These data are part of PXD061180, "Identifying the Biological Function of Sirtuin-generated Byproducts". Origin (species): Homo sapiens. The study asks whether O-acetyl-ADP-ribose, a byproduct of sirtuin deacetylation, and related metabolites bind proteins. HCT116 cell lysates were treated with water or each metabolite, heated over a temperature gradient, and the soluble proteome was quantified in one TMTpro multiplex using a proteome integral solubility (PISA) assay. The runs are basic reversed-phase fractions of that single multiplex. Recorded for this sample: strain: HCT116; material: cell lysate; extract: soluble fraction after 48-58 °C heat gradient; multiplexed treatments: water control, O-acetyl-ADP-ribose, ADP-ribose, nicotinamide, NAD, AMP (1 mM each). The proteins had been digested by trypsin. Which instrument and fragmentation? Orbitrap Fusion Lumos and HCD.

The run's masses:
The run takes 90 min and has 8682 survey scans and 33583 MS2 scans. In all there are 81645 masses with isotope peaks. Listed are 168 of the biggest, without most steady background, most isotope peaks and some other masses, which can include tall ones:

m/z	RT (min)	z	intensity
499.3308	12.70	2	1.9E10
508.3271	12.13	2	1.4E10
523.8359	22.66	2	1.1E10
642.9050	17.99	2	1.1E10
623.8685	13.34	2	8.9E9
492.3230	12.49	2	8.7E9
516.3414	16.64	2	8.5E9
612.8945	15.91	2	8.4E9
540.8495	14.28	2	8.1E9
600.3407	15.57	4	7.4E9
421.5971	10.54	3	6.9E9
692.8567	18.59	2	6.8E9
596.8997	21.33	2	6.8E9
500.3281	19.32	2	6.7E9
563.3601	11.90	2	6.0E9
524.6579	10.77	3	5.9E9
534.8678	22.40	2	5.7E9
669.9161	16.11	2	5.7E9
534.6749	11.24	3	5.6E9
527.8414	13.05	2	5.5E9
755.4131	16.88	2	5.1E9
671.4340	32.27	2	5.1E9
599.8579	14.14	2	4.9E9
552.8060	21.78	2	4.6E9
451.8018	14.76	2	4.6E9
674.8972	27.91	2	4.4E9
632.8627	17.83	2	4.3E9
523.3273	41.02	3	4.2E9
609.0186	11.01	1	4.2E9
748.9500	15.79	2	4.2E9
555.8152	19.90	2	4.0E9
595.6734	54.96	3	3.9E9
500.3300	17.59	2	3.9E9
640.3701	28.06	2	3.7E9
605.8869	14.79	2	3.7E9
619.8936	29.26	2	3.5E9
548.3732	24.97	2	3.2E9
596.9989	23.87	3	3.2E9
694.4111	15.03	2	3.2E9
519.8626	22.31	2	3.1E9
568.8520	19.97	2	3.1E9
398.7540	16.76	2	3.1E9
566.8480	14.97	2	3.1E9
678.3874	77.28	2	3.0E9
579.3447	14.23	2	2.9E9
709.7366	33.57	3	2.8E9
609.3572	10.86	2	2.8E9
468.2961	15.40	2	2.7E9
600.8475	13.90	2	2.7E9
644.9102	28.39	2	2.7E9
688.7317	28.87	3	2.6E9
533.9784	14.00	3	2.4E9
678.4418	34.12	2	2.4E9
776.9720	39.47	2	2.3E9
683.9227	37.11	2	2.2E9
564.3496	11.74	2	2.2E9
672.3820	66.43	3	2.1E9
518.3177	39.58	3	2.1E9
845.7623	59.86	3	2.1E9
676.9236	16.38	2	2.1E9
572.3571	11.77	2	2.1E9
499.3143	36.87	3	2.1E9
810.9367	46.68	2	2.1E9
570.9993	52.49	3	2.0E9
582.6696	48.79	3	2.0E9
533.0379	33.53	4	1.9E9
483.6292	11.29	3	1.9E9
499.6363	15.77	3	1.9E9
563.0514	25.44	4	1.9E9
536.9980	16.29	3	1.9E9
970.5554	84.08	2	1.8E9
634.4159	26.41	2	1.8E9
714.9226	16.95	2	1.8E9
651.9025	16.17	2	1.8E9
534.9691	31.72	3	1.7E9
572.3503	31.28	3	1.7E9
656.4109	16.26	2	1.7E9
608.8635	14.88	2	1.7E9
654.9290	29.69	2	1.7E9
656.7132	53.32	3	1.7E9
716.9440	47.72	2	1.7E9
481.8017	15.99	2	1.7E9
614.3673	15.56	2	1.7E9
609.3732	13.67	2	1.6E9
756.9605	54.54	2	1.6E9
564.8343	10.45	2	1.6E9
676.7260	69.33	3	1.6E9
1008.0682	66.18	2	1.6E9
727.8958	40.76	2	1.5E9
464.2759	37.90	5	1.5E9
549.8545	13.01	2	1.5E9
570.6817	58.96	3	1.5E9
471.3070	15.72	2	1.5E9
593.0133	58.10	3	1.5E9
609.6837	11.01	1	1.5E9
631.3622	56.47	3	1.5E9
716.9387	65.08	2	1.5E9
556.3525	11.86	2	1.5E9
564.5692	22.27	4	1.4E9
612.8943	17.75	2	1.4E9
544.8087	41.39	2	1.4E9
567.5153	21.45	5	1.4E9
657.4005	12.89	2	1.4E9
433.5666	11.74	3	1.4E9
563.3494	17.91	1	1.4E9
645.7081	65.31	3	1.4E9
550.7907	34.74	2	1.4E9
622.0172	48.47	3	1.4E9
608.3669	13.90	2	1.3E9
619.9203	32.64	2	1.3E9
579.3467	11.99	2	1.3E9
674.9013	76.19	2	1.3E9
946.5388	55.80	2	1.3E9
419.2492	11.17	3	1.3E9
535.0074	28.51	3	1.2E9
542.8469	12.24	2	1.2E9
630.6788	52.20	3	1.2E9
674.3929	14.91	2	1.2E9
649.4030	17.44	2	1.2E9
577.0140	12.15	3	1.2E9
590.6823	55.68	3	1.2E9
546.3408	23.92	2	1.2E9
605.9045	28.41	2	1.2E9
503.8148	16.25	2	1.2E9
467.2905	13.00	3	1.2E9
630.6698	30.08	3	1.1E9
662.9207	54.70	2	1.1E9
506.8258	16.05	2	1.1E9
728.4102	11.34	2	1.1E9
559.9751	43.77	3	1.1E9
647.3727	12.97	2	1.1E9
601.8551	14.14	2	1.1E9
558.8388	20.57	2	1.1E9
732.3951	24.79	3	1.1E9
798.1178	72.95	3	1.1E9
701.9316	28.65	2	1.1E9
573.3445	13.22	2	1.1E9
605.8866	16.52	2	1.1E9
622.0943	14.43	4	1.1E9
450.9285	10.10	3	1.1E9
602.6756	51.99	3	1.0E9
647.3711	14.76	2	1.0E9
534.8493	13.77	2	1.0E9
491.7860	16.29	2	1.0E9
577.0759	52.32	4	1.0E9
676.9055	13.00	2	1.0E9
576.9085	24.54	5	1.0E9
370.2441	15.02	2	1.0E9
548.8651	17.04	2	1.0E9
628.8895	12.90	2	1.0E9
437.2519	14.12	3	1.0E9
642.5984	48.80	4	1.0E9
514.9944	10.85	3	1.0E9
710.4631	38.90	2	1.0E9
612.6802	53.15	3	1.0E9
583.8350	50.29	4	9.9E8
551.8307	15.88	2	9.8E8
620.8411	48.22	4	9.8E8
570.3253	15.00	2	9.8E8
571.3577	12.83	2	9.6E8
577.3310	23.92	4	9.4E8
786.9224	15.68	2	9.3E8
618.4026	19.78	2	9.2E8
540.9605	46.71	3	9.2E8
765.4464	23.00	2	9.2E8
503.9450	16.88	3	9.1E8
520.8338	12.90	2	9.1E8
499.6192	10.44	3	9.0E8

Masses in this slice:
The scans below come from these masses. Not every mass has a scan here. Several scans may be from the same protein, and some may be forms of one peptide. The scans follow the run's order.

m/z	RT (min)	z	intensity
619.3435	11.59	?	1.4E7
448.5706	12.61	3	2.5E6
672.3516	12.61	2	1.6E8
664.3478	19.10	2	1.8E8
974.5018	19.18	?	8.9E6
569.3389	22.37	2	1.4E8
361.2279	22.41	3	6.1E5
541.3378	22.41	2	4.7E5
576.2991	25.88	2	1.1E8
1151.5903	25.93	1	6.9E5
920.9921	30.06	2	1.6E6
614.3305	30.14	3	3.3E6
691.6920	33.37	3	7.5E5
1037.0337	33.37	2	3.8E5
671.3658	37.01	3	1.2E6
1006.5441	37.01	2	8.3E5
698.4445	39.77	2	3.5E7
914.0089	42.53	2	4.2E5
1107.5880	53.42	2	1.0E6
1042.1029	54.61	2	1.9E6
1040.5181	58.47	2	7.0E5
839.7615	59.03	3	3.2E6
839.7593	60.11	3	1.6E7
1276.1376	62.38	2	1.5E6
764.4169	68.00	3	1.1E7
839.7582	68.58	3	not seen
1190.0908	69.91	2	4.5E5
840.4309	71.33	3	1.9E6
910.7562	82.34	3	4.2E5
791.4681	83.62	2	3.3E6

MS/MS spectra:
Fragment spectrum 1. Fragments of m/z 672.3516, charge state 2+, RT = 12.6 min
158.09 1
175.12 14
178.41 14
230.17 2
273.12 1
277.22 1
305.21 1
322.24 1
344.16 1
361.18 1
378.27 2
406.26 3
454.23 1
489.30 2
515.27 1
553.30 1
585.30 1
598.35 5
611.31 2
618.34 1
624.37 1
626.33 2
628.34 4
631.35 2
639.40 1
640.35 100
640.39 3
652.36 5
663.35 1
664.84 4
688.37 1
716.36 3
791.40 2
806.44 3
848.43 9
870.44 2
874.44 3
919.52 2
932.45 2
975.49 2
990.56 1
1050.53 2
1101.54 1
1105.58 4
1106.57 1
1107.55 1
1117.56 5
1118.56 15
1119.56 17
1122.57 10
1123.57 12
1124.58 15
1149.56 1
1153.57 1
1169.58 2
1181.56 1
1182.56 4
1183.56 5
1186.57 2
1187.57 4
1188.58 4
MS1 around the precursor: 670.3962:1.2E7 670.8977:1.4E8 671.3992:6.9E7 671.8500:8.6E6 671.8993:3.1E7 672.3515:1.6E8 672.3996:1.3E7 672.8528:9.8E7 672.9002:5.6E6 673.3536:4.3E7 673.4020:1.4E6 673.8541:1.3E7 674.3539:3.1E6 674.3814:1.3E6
Candidates:
- [TMTpro]-TM[Oxidation]YPGIADR - 85%
Peak labels: y1-17 = 158.09, y1 = 175.12, y2-17 = 273.12, whole tag = 305.21, y3-17 = 344.16, y3 = 361.18, a1 = 378.27, b1 = 406.26, b2-64 = 489.30, b2 = 553.30, y6-17 = 611.31, y6 = 628.34, precursor-64^2 = 640.35, b3-64 = 652.36, precursor-18^2 = 663.35, a3 = 688.37, b3 = 716.36, y7 = 791.40, b5-64 = 806.44, b5 = 870.44, y8-64 = 874.44, b6-64 = 919.52, b7-64 = 990.56, b8-64 = 1105.58, b8 = 1169.58

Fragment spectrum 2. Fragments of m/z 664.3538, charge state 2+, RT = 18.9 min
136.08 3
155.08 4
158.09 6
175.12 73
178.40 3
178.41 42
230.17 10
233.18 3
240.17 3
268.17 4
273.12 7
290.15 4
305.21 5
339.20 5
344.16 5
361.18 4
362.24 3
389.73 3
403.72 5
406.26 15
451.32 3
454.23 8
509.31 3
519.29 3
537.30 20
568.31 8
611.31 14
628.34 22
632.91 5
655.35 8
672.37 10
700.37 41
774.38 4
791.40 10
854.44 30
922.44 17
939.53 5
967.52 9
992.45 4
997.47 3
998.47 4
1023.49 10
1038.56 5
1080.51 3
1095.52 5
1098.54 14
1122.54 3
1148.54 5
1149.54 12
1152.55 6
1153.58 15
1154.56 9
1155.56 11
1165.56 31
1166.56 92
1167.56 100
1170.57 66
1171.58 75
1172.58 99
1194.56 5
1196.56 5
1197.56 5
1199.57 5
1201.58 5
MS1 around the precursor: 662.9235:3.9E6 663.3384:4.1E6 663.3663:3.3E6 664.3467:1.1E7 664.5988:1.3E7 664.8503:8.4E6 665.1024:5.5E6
Relative to scan 1, this peptide measures about 16.00 Da lighter. Shared peaks include scan 1's b1, y1, y3, y6 and y7. Shifted by that mass: that scan's b2 to 537.30, b3 to 700.37, b5 to 854.44, b8 to 1153.58.
Candidates:
- [TMTpro]-TMYPGIADR - 99%
Peak labels: Y immonium = 136.08, y1-17 = 158.09, y1 = 175.12, internal PGI = 268.17, y2-17 = 273.12, y2 = 290.15, whole tag = 305.21, internal PGIA = 339.20, y3-17 = 344.16, y3 = 361.18, b1 = 406.26, internal PGIAD = 454.23, a2 = 509.31, b2-18 = 519.29, b2 = 537.30, y6-17 = 611.31, y6 = 628.34, precursor-18^2 = 655.35, a3 = 672.37, b3 = 700.37, y7-17 = 774.38, y7 = 791.40, b5 = 854.44, y8 = 922.44, a6 = 939.53, b6 = 967.52, b7 = 1038.56, b8 = 1153.58

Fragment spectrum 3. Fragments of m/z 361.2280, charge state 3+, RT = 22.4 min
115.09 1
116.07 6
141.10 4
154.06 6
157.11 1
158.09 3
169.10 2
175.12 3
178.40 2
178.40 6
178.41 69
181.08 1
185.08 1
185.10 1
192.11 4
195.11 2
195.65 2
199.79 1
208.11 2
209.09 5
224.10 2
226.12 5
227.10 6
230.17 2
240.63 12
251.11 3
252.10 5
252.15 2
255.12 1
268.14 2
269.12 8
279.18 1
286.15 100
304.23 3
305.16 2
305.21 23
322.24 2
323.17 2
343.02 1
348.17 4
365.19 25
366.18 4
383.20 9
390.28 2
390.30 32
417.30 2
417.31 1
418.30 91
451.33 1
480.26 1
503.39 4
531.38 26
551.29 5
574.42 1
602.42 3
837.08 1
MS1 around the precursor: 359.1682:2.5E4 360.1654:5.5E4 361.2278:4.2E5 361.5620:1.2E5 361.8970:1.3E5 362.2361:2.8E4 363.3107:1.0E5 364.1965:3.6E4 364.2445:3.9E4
Candidates:
- [TMTpro]-IIAPPE[Dehydrated]R - 90%
Peak labels: internal AP-28 = 141.10, y1-18 = 157.11, y1-17 = 158.09, internal AP = 169.10, y1 = 175.12, y3^2 = 192.11, internal PP = 195.11, internal PE[Dehydrated] = 209.09, y4^2 = 240.63, y2-18 = 268.14, y2-17 = 269.12, y2 = 286.15, whole tag = 305.21, y3-18 = 365.19, y3-17 = 366.18, y3 = 383.20, a1 = 390.30, b1 = 418.30, y4 = 480.26, a2 = 503.39, b2 = 531.38, y5 = 551.29, a3 = 574.42, b3 = 602.42

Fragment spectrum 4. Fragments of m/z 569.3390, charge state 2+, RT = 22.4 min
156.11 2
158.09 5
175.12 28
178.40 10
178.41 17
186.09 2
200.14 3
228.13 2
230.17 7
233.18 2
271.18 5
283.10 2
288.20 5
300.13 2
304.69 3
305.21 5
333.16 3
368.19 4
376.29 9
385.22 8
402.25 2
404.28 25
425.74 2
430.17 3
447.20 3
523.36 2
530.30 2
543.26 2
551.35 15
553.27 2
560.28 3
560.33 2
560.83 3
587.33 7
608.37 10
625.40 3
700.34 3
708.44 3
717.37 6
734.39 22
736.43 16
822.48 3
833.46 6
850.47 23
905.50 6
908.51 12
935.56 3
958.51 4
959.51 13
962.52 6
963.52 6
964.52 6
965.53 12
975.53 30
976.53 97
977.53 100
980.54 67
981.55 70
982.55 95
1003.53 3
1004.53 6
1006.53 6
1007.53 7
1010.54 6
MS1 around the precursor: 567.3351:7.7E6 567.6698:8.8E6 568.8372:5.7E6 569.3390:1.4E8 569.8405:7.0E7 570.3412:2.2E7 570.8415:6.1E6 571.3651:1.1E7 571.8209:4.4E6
Candidates:
- [TMTpro]-VFGQNLR - 99%
Peak labels: y1-17 = 158.09, y1 = 175.12, y2-17 = 271.18, y2 = 288.20, internal GQN = 300.13, whole tag = 305.21, internal FGQ = 333.16, a1 = 376.29, y3-17 = 385.22, y3 = 402.25, b1 = 404.28, internal FGQN = 447.20, a2 = 523.36, y4 = 530.30, b2 = 551.35, precursor-18^2 = 560.33, precursor-17^2 = 560.83, y5 = 587.33, b3 = 608.37, a4 = 708.44, y6-17 = 717.37, y6 = 734.39, b4 = 736.43, a5 = 822.48, b5 = 850.47

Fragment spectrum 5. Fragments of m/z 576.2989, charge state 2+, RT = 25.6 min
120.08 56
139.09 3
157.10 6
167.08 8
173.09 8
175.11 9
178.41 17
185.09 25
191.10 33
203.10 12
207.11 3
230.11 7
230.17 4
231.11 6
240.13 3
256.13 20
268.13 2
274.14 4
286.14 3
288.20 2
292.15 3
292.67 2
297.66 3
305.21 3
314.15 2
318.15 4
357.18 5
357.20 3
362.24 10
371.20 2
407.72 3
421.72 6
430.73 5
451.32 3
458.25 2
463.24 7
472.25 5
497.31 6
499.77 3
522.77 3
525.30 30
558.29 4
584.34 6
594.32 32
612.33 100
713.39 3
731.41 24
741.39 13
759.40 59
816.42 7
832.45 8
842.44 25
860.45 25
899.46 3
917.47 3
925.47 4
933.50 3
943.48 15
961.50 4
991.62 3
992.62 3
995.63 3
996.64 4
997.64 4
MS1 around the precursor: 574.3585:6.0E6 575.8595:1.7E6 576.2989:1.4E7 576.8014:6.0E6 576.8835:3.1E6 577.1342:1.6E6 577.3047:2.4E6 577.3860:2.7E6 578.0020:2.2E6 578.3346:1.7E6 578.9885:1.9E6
Candidates:
- [TMTpro]-GYSFTTTA - 99%
Peak labels: F immonium = 120.08, y2-18 = 173.09, internal TT-28 = 175.11, internal TT-18 = 185.09, y2 = 191.10, internal TT = 203.10, y3-18 = 274.14, y3 = 292.15, whole tag = 305.21, b1 = 362.24, a2 = 497.31, b2 = 525.30, a3 = 584.34, b3-18 = 594.32, b3 = 612.33, a4 = 731.41, b4-18 = 741.39, b4 = 759.40, a5 = 832.45, b5-18 = 842.44, b5 = 860.45, a6 = 933.50, b6-18 = 943.48, b6 = 961.50

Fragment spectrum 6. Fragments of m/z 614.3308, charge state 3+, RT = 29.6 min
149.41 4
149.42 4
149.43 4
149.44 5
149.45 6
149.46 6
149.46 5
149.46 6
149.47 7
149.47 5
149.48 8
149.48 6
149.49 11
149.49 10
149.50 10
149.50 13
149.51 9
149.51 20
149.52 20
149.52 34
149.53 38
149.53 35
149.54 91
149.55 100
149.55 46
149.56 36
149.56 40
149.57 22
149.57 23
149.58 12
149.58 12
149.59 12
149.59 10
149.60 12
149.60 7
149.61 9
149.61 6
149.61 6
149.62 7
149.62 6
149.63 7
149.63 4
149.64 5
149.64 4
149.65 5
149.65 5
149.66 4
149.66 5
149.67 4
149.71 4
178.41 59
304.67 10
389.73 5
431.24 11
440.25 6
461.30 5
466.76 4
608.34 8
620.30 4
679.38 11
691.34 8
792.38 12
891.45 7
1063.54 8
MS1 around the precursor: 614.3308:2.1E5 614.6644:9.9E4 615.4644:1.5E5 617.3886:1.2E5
Candidates:
- [TMTpro]-GVM[Oxidation]AVTAVTATAASDR - 90%
Peak labels: b2 = 461.30, b3 = 608.34, y6 = 620.30, b4 = 679.38, y7 = 691.34, y8 = 792.38, y9 = 891.45, y11 = 1063.54

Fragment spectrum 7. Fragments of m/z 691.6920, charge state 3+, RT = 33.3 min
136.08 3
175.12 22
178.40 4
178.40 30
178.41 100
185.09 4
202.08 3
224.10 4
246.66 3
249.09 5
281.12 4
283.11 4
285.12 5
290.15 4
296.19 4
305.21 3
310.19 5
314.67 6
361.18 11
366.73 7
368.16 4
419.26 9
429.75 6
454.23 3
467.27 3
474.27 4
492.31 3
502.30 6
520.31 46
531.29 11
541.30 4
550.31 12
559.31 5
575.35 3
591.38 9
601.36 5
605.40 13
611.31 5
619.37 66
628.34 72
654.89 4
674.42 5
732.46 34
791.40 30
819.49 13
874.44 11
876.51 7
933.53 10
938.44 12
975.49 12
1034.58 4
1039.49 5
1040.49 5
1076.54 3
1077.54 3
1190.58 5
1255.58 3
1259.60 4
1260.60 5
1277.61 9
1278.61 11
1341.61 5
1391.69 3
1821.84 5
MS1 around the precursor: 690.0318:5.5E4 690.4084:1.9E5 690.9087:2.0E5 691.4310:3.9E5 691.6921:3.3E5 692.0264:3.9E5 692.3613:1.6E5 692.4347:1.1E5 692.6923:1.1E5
Against scan 1, the neutral mass is about 729.37 Da heavier. Shared peaks include scan 1's y1, y3, y6 and y7.
Candidates:
- [TMTpro]-NTVLSGGTTM[Oxidation]YPGIADR - 99%
Peak labels: Y immonium = 136.08, y1 = 175.12, internal SGG = 202.08, internal TM[Oxidation] = 249.09, y2 = 290.15, whole tag = 305.21, y6^2 = 314.67, y3 = 361.18, b1 = 419.26, internal PGIAD = 454.23, y4 = 474.27, a2 = 492.31, b2-18 = 502.30, b2 = 520.31, y5 = 531.29, a3 = 591.38, b3-18 = 601.36, y6-17 = 611.31, b3 = 619.37, y6 = 628.34, b4 = 732.46, y7 = 791.40, b5 = 819.49, y8-64 = 874.44, b6 = 876.51, b7 = 933.53, y8 = 938.44, y9-64 = 975.49, b8 = 1034.58, y9 = 1039.49, y9 iso1 = 1040.49, y10-64 = 1076.54, y10-64 iso1 = 1077.54, y12-64 = 1190.58, y13-64 = 1277.61, y13-64 iso1 = 1278.61, y13 = 1341.61

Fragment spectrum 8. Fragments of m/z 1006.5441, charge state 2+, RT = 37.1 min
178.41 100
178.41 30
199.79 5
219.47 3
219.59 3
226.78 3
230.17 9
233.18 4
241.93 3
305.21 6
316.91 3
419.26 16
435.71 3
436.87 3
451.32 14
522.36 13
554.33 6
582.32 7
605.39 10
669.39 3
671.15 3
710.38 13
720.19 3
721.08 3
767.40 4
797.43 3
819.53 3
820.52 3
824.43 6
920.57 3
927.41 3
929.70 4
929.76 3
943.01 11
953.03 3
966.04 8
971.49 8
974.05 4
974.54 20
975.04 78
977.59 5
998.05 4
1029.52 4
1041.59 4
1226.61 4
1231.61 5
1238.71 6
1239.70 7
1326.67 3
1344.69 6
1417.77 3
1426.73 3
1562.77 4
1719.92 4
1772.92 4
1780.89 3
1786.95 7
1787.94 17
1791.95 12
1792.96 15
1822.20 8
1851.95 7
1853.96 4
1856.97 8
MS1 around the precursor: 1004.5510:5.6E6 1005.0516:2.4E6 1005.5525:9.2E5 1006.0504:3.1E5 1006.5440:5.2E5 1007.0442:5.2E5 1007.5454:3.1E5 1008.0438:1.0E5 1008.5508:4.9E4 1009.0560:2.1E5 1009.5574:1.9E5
Candidates:
- [TMTpro]-NYQGGFGTTLM[Oxidation]AK[TMTpro] - 99%
Peak labels: whole tag = 305.21, b1 = 419.26, y1 = 451.32, y2 = 522.36, a2 = 554.33, b2 = 582.32, y3-64 = 605.39, y3 = 669.39, b3 = 710.38, b4 = 767.40, y12^2 = 797.43, y5-64 = 819.53, b5 = 824.43, y6-64 = 920.57, b6 = 971.49, precursor-64^2 = 974.54, y7-64 = 977.59, y7 = 1041.59, y10-64 = 1238.71, y10-64 iso1 = 1239.70, b10-17 = 1326.67, b11-64 = 1426.73

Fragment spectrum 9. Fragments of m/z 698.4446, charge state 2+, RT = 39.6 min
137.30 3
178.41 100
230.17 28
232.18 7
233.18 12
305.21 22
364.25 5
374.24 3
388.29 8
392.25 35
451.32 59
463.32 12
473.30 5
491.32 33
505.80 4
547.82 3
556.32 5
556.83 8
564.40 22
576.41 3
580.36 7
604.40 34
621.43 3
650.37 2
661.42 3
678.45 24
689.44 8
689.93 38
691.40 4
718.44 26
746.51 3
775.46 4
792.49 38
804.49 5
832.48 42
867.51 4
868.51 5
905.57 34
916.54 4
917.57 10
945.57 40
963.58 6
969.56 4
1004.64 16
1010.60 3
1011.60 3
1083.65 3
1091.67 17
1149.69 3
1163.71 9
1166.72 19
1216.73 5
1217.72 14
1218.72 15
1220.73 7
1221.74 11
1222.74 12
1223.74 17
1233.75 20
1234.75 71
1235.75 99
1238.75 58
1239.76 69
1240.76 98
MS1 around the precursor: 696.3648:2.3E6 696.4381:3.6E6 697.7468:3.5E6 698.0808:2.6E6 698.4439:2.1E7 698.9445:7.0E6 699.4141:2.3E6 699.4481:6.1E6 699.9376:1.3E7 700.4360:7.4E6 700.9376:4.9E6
Candidates:
- [TMTpro]-SVLNNLK[TMTpro] - 99%
Peak labels: whole tag = 305.21, a1 = 364.25, b1 = 392.25, y1 = 451.32, a2 = 463.32, b2-18 = 473.30, b2 = 491.32, y2 = 564.40, a3 = 576.41, b3 = 604.40, y3-17 = 661.42, y3 = 678.45, precursor-18^2 = 689.44, precursor-17^2 = 689.93, b4 = 718.44, y4-17 = 775.46, y4 = 792.49, a5 = 804.49, b5 = 832.48, y5 = 905.57, a6 = 917.57, b6 = 945.57, y6 = 1004.64

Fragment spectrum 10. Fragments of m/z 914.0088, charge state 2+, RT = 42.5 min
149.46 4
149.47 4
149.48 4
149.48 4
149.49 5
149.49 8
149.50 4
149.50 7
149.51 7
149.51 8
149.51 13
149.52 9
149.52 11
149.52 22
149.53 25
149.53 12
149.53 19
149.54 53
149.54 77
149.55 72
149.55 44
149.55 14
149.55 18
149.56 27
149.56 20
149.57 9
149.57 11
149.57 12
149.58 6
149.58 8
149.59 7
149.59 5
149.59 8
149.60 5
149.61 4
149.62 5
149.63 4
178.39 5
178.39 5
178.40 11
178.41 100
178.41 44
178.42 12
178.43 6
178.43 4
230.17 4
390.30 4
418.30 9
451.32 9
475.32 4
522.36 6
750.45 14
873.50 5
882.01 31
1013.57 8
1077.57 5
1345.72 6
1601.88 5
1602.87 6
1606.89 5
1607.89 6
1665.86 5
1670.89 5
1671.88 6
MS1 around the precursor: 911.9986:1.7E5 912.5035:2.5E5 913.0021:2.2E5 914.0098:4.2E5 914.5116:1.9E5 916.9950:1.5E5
Candidates:
- [TMTpro]-IGLGNM[Oxidation]GNPMAK[TMTpro] - 65%
Peak labels: a1 = 390.30, b1 = 418.30, y1 = 451.32, b2 = 475.32, y2 = 522.36, y4 = 750.45, precursor-64^2 = 882.01, b8-64 = 1013.57, b8 = 1077.57, y11-64 = 1345.72

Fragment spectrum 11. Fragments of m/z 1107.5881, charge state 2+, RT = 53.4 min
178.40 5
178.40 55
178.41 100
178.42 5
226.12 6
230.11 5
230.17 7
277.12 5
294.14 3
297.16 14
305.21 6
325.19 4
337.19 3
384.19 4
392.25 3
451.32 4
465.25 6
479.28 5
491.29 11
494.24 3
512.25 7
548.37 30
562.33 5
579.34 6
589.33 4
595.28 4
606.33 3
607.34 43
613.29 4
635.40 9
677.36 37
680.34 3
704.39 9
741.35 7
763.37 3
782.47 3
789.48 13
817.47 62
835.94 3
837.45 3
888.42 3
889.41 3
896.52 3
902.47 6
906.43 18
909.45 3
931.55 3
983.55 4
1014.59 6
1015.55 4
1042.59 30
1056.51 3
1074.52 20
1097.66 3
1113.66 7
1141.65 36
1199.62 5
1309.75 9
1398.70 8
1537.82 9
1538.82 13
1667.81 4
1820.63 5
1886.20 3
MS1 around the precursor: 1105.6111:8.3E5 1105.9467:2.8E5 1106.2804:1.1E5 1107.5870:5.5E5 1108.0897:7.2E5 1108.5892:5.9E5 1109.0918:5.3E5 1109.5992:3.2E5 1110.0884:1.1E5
Candidates:
- [TMTpro]-WADPQISESNFSPK[TMTpro] - 99%
Peak labels: whole tag = 305.21, y1 = 451.32, b1 = 491.29, y2 = 548.37, b2 = 562.33, y3 = 635.40, b3 = 677.36, y4 = 782.47, y5 = 896.52, b5 = 902.47, y6 = 983.55, b6 = 1015.55, y8 = 1199.62, y11 = 1537.82, y11 iso1 = 1538.82

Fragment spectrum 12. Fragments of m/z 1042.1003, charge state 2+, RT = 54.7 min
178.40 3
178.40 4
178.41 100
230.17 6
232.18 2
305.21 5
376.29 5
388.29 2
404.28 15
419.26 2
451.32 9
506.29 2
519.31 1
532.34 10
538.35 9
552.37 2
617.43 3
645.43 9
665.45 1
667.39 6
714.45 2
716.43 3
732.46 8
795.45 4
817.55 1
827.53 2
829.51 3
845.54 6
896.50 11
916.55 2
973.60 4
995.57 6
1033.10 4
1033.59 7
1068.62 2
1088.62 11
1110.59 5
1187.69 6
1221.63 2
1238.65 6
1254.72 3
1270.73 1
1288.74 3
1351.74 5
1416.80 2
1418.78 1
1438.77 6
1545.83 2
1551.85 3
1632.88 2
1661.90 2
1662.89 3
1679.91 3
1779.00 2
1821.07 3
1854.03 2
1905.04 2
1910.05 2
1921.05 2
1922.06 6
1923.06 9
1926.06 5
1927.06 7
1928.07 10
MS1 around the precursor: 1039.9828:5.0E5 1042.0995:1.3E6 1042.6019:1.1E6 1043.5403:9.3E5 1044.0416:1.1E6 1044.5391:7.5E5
Candidates:
- [TMTpro]-VQLSIQDVTQESK[TMTpro] - 99%
Peak labels: whole tag = 305.21, a1 = 376.29, b1 = 404.28, y1 = 451.32, b2 = 532.34, y2 = 538.35, a3 = 617.43, b3 = 645.43, y3 = 667.39, b4-18 = 714.45, b4 = 732.46, y4 = 795.45, a5 = 817.55, b5-18 = 827.53, b5 = 845.54, y5 = 896.50, b6 = 973.60, y6 = 995.57, precursor-18^2 = 1033.10, precursor-17^2 = 1033.59, b7 = 1088.62, y7 = 1110.59, b8 = 1187.69, y8-17 = 1221.63, y8 = 1238.65, b9-18 = 1270.73, b9 = 1288.74, y9 = 1351.74, b10 = 1416.80, y10 = 1438.77, b11 = 1545.83, y11 = 1551.85, b12 = 1632.88, y12-18 = 1661.90, y12-17 = 1662.89, y12 = 1679.91

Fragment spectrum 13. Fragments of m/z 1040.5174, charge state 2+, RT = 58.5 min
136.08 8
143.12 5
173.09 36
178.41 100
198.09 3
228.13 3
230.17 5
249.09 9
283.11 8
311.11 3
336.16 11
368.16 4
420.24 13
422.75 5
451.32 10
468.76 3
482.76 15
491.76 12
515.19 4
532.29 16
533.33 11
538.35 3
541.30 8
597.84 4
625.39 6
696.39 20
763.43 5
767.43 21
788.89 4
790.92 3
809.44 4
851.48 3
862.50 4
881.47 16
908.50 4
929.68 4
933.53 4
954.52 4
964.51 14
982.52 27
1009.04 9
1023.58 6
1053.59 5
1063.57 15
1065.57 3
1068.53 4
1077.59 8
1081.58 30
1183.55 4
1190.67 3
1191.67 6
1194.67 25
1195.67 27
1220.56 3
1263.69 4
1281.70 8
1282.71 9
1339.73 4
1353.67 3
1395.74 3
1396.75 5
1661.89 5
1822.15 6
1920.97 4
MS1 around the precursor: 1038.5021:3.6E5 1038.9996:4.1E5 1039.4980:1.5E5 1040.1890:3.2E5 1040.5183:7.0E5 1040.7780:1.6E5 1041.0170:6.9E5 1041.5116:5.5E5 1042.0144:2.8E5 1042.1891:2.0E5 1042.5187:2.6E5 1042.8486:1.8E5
Candidates:
- [TMTpro]-DLYANTVLSGGTTM[Oxidation]YPG - 99%
Peak labels: Y immonium = 136.08, y2 = 173.09, internal TM[Oxidation] = 249.09, internal M[Oxidation]Y-28 = 283.11, internal M[Oxidation]Y = 311.11, y3 = 336.16, b1 = 420.24, b2 = 533.33, b3 = 696.39, b4 = 767.43, b5 = 881.47, a6 = 954.52, b6-18 = 964.51, b6 = 982.52, a7 = 1053.59, b7-18 = 1063.57, b7 = 1081.58, b8 = 1194.67, b8 iso1 = 1195.67, b9-18 = 1263.69, b9 = 1281.70, b9 iso1 = 1282.71, b11 = 1395.74, b11 iso1 = 1396.75

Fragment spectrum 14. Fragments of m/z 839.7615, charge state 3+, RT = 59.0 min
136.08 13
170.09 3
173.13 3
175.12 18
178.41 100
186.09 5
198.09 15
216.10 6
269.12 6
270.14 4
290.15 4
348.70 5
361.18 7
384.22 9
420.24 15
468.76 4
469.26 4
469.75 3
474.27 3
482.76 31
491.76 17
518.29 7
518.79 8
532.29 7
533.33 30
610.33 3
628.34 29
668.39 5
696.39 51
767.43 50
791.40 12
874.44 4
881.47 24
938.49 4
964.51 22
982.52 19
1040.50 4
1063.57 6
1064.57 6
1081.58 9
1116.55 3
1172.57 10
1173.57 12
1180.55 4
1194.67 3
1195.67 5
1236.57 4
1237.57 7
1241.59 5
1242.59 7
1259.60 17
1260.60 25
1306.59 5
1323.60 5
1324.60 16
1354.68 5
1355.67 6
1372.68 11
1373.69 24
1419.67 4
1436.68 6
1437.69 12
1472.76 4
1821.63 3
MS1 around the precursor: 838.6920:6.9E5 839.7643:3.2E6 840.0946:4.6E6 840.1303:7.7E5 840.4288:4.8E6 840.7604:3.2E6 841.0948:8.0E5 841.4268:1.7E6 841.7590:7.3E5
Candidates:
- [TMTpro]-DLYANTVLSGGT[Dehydrated]TM[Oxidation]YPGIADR - 40%
- [TMTpro]-DLYANTVLSGGTT[Dehydrated]M[Oxidation]YPGIADR - 40%
- [TMTpro]-DLYANTVLS[Dehydrated]GGTTM[Oxidation]YPGIADR - 5%
The peaks do not settle the modification site.
Peak labels under the best match: Y immonium = 136.08, y1 = 175.12, internal AN = 186.09, internal GGT[Dehydrated] = 198.09, internal NT = 216.10, y2 = 290.15, y3 = 361.18, b1 = 420.24, y4 = 474.27, b2 = 533.33, y6-18 = 610.33, y6 = 628.34, a3 = 668.39, b3 = 696.39, b4 = 767.43, y7 = 791.40, y8-64 = 874.44, b5 = 881.47, b6-18 = 964.51, b6 = 982.52, b7-18 = 1063.57, b7-18 iso1 = 1064.57, b7 = 1081.58, y12-64 = 1172.57, y12-64 iso1 = 1173.57, b8 = 1194.67, b8 iso1 = 1195.67, y12 = 1236.57, y13-64 = 1259.60, y13-64 iso1 = 1260.60, y13 = 1323.60, y14-64 = 1372.68, y14 = 1436.68

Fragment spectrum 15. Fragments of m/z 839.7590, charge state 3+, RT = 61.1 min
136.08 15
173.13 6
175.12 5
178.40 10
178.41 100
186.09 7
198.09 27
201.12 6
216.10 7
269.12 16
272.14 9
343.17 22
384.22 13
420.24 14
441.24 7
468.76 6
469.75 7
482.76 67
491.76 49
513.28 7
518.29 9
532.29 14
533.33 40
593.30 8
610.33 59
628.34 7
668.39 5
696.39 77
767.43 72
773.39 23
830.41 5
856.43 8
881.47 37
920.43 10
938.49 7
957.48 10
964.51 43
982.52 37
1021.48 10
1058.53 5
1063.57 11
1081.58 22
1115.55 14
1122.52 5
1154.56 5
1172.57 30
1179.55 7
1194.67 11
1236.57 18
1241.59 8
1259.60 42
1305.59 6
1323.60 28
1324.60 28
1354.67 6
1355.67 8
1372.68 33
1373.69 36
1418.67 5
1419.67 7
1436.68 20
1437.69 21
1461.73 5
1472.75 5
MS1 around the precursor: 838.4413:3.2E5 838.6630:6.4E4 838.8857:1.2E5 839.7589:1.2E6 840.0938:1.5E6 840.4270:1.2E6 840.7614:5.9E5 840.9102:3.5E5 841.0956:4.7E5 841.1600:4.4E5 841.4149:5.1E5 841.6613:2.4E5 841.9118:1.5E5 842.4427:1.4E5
Relative to scan 13, the neutral mass is about 437.23 Da heavier. Shared peaks include that scan's b1, b2, b3, b4, b5, b6, b7 and b8. Shifted by that mass: scan 13's y2 to 610.33 (y6 here), y3 to 773.39 (y7 here).
Candidates:
- [TMTpro]-DLYANTVLSGGTTM[Oxidation]YPGIAD[Dehydrated]R - 90%
Peak labels: Y immonium = 136.08, internal TV-28 = 173.13, y1 = 175.12, internal AN = 186.09, internal NT-18 = 198.09, internal TV = 201.12, internal NT = 216.10, y2 = 272.14, y3 = 343.17, b1 = 420.24, y5 = 513.28, b2 = 533.33, y6-17 = 593.30, y6 = 610.33, a3 = 668.39, b3 = 696.39, b4 = 767.43, y7 = 773.39, y8-64 = 856.43, b5 = 881.47, y8 = 920.43, y9-64 = 957.48, b6-18 = 964.51, b6 = 982.52, y9 = 1021.48, y10-64 = 1058.53, b7-18 = 1063.57, b7 = 1081.58, y11-64 = 1115.55, y10 = 1122.52, y12-64 = 1172.57, y11 = 1179.55, b8 = 1194.67, y12 = 1236.57, y13-64 = 1259.60, y13-18 = 1305.59, y13 = 1323.60, y13 iso1 = 1324.60, y14-64 = 1372.68, y14-64 iso1 = 1373.69, y14-18 = 1418.67, y14-18 iso1 = 1419.67, y14 = 1436.68, y14 iso1 = 1437.69

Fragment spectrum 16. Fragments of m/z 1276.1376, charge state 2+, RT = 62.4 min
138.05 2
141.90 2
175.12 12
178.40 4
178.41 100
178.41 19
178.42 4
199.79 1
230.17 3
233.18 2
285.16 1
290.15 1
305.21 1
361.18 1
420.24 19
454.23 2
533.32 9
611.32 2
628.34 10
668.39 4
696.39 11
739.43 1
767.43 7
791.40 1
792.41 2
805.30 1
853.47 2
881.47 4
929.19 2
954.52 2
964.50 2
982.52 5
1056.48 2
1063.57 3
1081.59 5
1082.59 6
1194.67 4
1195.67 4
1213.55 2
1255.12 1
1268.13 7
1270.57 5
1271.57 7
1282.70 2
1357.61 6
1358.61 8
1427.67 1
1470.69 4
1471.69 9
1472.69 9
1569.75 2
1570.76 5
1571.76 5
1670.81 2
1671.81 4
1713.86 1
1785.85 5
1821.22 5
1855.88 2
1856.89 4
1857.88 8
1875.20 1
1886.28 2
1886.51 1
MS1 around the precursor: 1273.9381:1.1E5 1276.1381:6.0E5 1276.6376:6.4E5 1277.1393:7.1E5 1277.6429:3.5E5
Against scan 2, this peptide measures about 1223.57 Da heavier. The peaks in common include scan 2's y1, y2, y3, y6 and y7.
Candidates:
- [TMTpro]-DLYANTVLSGGTTM[Dioxidation]YPGIADR - 85%
Peak labels: y1 = 175.12, y2 = 290.15, whole tag = 305.21, y3 = 361.18, b1 = 420.24, internal PGIAD = 454.23, b2 = 533.32, y6-17 = 611.32, y6 = 628.34, a3 = 668.39, b3 = 696.39, a4 = 739.43, b4 = 767.43, y7 = 791.40, a5 = 853.47, b5 = 881.47, a6 = 954.52, b6-18 = 964.50, b6 = 982.52, b7-18 = 1063.57, b7 = 1081.59, b7 iso1 = 1082.59, b8 = 1194.67, b8 iso1 = 1195.67, y11 = 1213.55, y12 = 1270.57, y12 iso1 = 1271.57, y13 = 1357.61, y13 iso1 = 1358.61, y14 = 1470.69, y15 = 1569.75, y16 = 1670.81, y18 = 1855.88

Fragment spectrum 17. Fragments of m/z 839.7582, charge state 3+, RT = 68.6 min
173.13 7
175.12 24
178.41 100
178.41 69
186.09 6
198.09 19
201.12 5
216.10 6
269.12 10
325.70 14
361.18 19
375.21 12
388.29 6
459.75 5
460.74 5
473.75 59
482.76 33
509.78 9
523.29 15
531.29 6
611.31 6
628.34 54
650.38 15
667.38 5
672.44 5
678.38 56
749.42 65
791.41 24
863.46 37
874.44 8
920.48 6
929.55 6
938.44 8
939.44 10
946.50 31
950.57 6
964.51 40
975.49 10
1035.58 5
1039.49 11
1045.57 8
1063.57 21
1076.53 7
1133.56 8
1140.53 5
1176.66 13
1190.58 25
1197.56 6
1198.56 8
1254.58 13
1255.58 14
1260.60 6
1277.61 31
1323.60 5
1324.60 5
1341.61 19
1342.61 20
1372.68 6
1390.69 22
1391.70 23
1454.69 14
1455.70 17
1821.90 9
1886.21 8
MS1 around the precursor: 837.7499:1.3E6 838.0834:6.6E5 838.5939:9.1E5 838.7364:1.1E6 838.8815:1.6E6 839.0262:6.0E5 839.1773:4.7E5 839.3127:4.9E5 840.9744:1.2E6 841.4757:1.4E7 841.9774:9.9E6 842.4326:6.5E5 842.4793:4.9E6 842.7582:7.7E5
Compared with scan 7, the neutral mass is about 444.20 Da heavier. The peaks in common include that scan's y1, y3, y5, y6, y7, y8, y9 and y13. Moved by the same mass: that scan's b1 to 863.46 (b5 here), b2 to 964.51 (b6 here), b3 to 1063.57 (b7 here), b4 to 1176.66 (b8 here).
Candidates:
- [TMTpro]-D[Dehydrated]LYANTVLSGGTTM[Oxidation]YPGIADR - 85%
Peak labels: internal TV-28 = 173.13, y1 = 175.12, internal AN = 186.09, internal NT-18 = 198.09, internal TV = 201.12, internal NT = 216.10, y3 = 361.18, y5 = 531.29, y6-17 = 611.31, y6 = 628.34, a3 = 650.38, b3 = 678.38, b4 = 749.42, y7 = 791.41, b5 = 863.46, y8-64 = 874.44, y8 = 938.44, y8 iso1 = 939.44, b6-18 = 946.50, b6 = 964.51, y9-64 = 975.49, a7 = 1035.58, y9 = 1039.49, b7-18 = 1045.57, b7 = 1063.57, y10-64 = 1076.53, y11-64 = 1133.56, y10 = 1140.53, b8 = 1176.66, y12-64 = 1190.58, y11 = 1197.56, y11 iso1 = 1198.56, y12 = 1254.58, y12 iso1 = 1255.58, y13-64 = 1277.61, y13-18 = 1323.60, y13-18 iso1 = 1324.60, y13 = 1341.61, y13 iso1 = 1342.61, y14-64 = 1390.69, y14-64 iso1 = 1391.70, y14 = 1454.69, y14 iso1 = 1455.70

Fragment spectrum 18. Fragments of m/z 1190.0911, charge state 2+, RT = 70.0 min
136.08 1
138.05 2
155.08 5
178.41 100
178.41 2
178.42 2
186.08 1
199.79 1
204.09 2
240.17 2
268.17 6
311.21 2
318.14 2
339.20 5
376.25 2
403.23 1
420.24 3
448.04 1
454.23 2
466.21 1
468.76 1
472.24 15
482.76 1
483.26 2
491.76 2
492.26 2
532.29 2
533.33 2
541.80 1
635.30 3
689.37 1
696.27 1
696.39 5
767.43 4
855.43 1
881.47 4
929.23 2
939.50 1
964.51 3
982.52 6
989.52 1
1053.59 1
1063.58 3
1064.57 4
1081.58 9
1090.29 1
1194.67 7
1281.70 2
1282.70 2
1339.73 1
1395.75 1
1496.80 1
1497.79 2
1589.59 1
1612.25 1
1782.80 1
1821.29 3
Against scan 13, this peptide measures about 299.15 Da heavier. The peaks in common include that scan's b3, b4, b5, b6, b7, b8, b9 and b11. Moved by the same mass: that scan's y2 to 472.24 (y5 here), y3 to 635.30 (y6 here).
Candidates:
- [TMTpro]-DLYANTVLSGGTTM[Oxidation]YPGIAD - 99%
Peak labels: Y immonium = 136.08, internal PGI = 268.17, internal YPG = 318.14, internal PGIA = 339.20, b1 = 420.24, y5-18 = 454.23, y5 = 472.24, b2 = 533.33, y6 = 635.30, b3 = 696.39, b4 = 767.43, b5 = 881.47, b6-18 = 964.51, b6 = 982.52, a7 = 1053.59, b7-18 = 1063.58, b7-18 iso1 = 1064.57, b7 = 1081.58, b8 = 1194.67, b9 = 1281.70, b9 iso1 = 1282.70, b11 = 1395.75, b12 = 1496.80, b12 iso1 = 1497.79

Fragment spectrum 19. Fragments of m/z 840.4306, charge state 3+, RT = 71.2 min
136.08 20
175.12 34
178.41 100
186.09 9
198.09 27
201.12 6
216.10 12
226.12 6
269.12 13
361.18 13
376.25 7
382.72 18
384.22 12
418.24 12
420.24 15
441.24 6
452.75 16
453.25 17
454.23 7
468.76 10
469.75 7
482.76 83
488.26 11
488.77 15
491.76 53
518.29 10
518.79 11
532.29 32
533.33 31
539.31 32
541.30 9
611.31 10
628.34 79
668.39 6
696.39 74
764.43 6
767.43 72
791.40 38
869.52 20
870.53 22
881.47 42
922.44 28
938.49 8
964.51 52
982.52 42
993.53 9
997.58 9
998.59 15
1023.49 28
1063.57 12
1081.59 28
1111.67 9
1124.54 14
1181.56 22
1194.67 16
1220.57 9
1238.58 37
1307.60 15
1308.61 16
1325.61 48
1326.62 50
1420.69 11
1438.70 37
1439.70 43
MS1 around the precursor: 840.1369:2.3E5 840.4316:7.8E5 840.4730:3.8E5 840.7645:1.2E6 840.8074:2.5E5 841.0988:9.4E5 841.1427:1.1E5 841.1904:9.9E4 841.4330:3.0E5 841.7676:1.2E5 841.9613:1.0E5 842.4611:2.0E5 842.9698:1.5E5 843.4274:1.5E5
Compared with scan 16, this peptide measures about 31.99 Da lighter. The peaks in common include scan 16's b5, b6, b7, b8, y1, y3, y6 and y7. Moved by the same mass: scan 16's y11 to 1181.56, y12 to 1238.58, y13 to 1325.61, y14 to 1438.70.
Candidates:
- [TMTpro]-DLYANTVLSGGTTMYPGIADR - 99%
Peak labels: Y immonium = 136.08, y1 = 175.12, internal AN = 186.09, internal NT-18 = 198.09, internal TV = 201.12, internal NT = 216.10, y3 = 361.18, b1 = 420.24, internal PGIAD = 454.23, b2 = 533.33, y6-17 = 611.31, y6 = 628.34, a3 = 668.39, b3 = 696.39, b4 = 767.43, y7 = 791.40, b5 = 881.47, y8 = 922.44, b6-18 = 964.51, b6 = 982.52, y9 = 1023.49, b7-18 = 1063.57, b7 = 1081.59, y10 = 1124.54, y11 = 1181.56, b8 = 1194.67, y12-18 = 1220.57, y12 = 1238.58, y13-18 = 1307.60, y13-18 iso1 = 1308.61, y13 = 1325.61, y13 iso1 = 1326.62, y14-18 = 1420.69, y14 = 1438.70, y14 iso1 = 1439.70

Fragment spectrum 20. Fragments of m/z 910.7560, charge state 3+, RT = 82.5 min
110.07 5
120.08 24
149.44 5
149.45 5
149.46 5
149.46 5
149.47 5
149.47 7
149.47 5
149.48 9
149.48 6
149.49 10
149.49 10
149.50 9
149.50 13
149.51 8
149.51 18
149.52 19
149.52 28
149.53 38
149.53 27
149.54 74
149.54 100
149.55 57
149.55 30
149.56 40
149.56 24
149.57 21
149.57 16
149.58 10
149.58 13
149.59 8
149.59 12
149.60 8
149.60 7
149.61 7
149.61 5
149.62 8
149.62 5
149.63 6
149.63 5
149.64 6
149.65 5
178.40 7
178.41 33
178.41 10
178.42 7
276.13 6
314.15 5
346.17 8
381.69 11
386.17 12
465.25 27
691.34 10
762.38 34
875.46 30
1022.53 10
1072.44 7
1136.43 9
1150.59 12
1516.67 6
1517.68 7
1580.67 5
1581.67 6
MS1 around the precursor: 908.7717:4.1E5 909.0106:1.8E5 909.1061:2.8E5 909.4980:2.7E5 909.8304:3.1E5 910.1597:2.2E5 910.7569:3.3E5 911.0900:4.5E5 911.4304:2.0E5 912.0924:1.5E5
Candidates:
- [TMTpro]-C[Carbamidomethyl]PEALFQPSFLGM[Oxidation]ESC[Carbamidomethyl]GIHET - 90%
Peak labels: H immonium = 110.07, F immonium = 120.08, y3 = 386.17, b1 = 465.25, b3 = 691.34, b4 = 762.38, b5 = 875.46, b6 = 1022.53, y10-64 = 1072.44, y10 = 1136.43, b7 = 1150.59, y14-64 = 1516.67, y14-64 iso1 = 1517.68, y14 = 1580.67, y14 iso1 = 1581.67

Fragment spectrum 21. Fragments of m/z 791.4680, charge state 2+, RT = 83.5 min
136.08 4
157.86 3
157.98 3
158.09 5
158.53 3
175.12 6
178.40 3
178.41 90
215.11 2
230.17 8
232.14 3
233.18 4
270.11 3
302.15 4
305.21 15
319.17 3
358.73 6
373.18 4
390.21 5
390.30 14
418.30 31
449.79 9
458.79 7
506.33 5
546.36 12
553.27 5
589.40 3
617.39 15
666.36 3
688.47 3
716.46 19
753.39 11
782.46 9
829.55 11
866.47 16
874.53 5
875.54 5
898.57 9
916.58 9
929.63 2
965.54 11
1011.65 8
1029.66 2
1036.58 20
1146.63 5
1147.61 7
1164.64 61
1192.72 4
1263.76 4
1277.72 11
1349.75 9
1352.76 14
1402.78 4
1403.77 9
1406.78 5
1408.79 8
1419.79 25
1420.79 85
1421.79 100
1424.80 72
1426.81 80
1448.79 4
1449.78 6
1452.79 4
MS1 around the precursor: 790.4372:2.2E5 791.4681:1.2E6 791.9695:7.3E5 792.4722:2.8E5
Candidates:
- [TMTpro]-IQAVLSLYASGR - 99%
Peak labels: Y immonium = 136.08, y1-17 = 158.09, y1 = 175.12, y2-17 = 215.11, y2 = 232.14, y3-17 = 302.15, whole tag = 305.21, y3 = 319.17, y4-17 = 373.18, y4 = 390.21, a1 = 390.30, b1 = 418.30, b2 = 546.36, y5 = 553.27, a3 = 589.40, b3 = 617.39, y6 = 666.36, a4 = 688.47, b4 = 716.46, y7 = 753.39, precursor-18^2 = 782.46, b5 = 829.55, y8 = 866.47, b6-18 = 898.57, b6 = 916.58, y9 = 965.54, b7-18 = 1011.65, b7 = 1029.66, y10 = 1036.58, y11-18 = 1146.63, y11-17 = 1147.61, y11 = 1164.64, b8 = 1192.72, b9 = 1263.76

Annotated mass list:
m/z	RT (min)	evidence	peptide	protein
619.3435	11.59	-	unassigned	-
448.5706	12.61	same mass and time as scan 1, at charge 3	[TMTpro]-TM[Oxidation]YPGIADR	ACTG1 (or a close relative)
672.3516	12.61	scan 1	[TMTpro]-TM[Oxidation]YPGIADR	ACTG1 (or a close relative)
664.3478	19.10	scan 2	[TMTpro]-TMYPGIADR	ACTG1 (or a close relative)
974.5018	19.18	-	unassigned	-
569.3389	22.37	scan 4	[TMTpro]-VFGQNLR	RANBP3
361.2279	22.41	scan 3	[TMTpro]-IIAPPE[Dehydrated]R	ACTG1 (or a close relative)
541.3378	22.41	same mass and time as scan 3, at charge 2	[TMTpro]-IIAPPE[Dehydrated]R	ACTG1 (or a close relative)
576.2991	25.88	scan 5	[TMTpro]-GYSFTTTA	ACTG1 (or a close relative)
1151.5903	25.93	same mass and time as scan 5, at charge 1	[TMTpro]-GYSFTTTA	ACTG1 (or a close relative)
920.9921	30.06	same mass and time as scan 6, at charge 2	[TMTpro]-GVM[Oxidation]AVTAVTATAASDR	HDGFL2
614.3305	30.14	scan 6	[TMTpro]-GVM[Oxidation]AVTAVTATAASDR	HDGFL2
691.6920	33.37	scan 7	[TMTpro]-NTVLSGGTTM[Oxidation]YPGIADR	ACTG1 (or a close relative)
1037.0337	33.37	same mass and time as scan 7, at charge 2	[TMTpro]-NTVLSGGTTM[Oxidation]YPGIADR	ACTG1 (or a close relative)
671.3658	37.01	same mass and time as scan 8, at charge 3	[TMTpro]-NYQGGFGTTLM[Oxidation]AK[TMTpro]	HIBADH
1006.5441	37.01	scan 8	[TMTpro]-NYQGGFGTTLM[Oxidation]AK[TMTpro]	HIBADH
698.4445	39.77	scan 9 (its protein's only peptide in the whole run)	[TMTpro]-SVLNNLK[TMTpro]	GTF2E1 (rests on one peptide)
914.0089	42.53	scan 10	[TMTpro]-IGLGNM[Oxidation]GNPMAK[TMTpro] (uncertain)	HIBADH, if the peptide is right
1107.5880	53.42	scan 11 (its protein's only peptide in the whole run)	[TMTpro]-WADPQISESNFSPK[TMTpro]	NUDT9 (rests on one peptide)
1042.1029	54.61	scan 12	[TMTpro]-VQLSIQDVTQESK[TMTpro]	ESYT1
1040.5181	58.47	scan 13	[TMTpro]-DLYANTVLSGGTTM[Oxidation]YPG	ACTG1 (or a close relative)
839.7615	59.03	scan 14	[TMTpro]-DLYANTVLSGGT[Dehydrated]TM[Oxidation]YPGIADR (site uncertain)	ACTG1 (or a close relative)
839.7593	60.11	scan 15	[TMTpro]-DLYANTVLSGGTTM[Oxidation]YPGIAD[Dehydrated]R	ACTG1 (or a close relative)
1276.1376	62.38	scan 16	[TMTpro]-DLYANTVLSGGTTM[Dioxidation]YPGIADR	ACTG1 (or a close relative)
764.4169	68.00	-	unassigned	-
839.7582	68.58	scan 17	[TMTpro]-D[Dehydrated]LYANTVLSGGTTM[Oxidation]YPGIADR	ACTG1 (or a close relative)
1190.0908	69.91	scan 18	[TMTpro]-DLYANTVLSGGTTM[Oxidation]YPGIAD	ACTG1 (or a close relative)
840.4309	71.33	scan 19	[TMTpro]-DLYANTVLSGGTTMYPGIADR	ACTG1 (or a close relative)
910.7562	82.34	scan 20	[TMTpro]-C[Carbamidomethyl]PEALFQPSFLGM[Oxidation]ESC[Carbamidomethyl]GIHET	ACTG1 (or a close relative)
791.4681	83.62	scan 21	[TMTpro]-IQAVLSLYASGR	ACTG1 (or a close relative)

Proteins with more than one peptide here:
- Scans 1, 2, 3, 5, 7, 13, 14, 15, 16, 17, 18, 19, 20 and 21: 9 peptides of Actin, cytoplasmic 2 (ACTG1, P63261). These scans cover residues 136-147, 197-204, 257-277, 292-312 and 329-335 of its 375 residues. Each could also come from a close relative.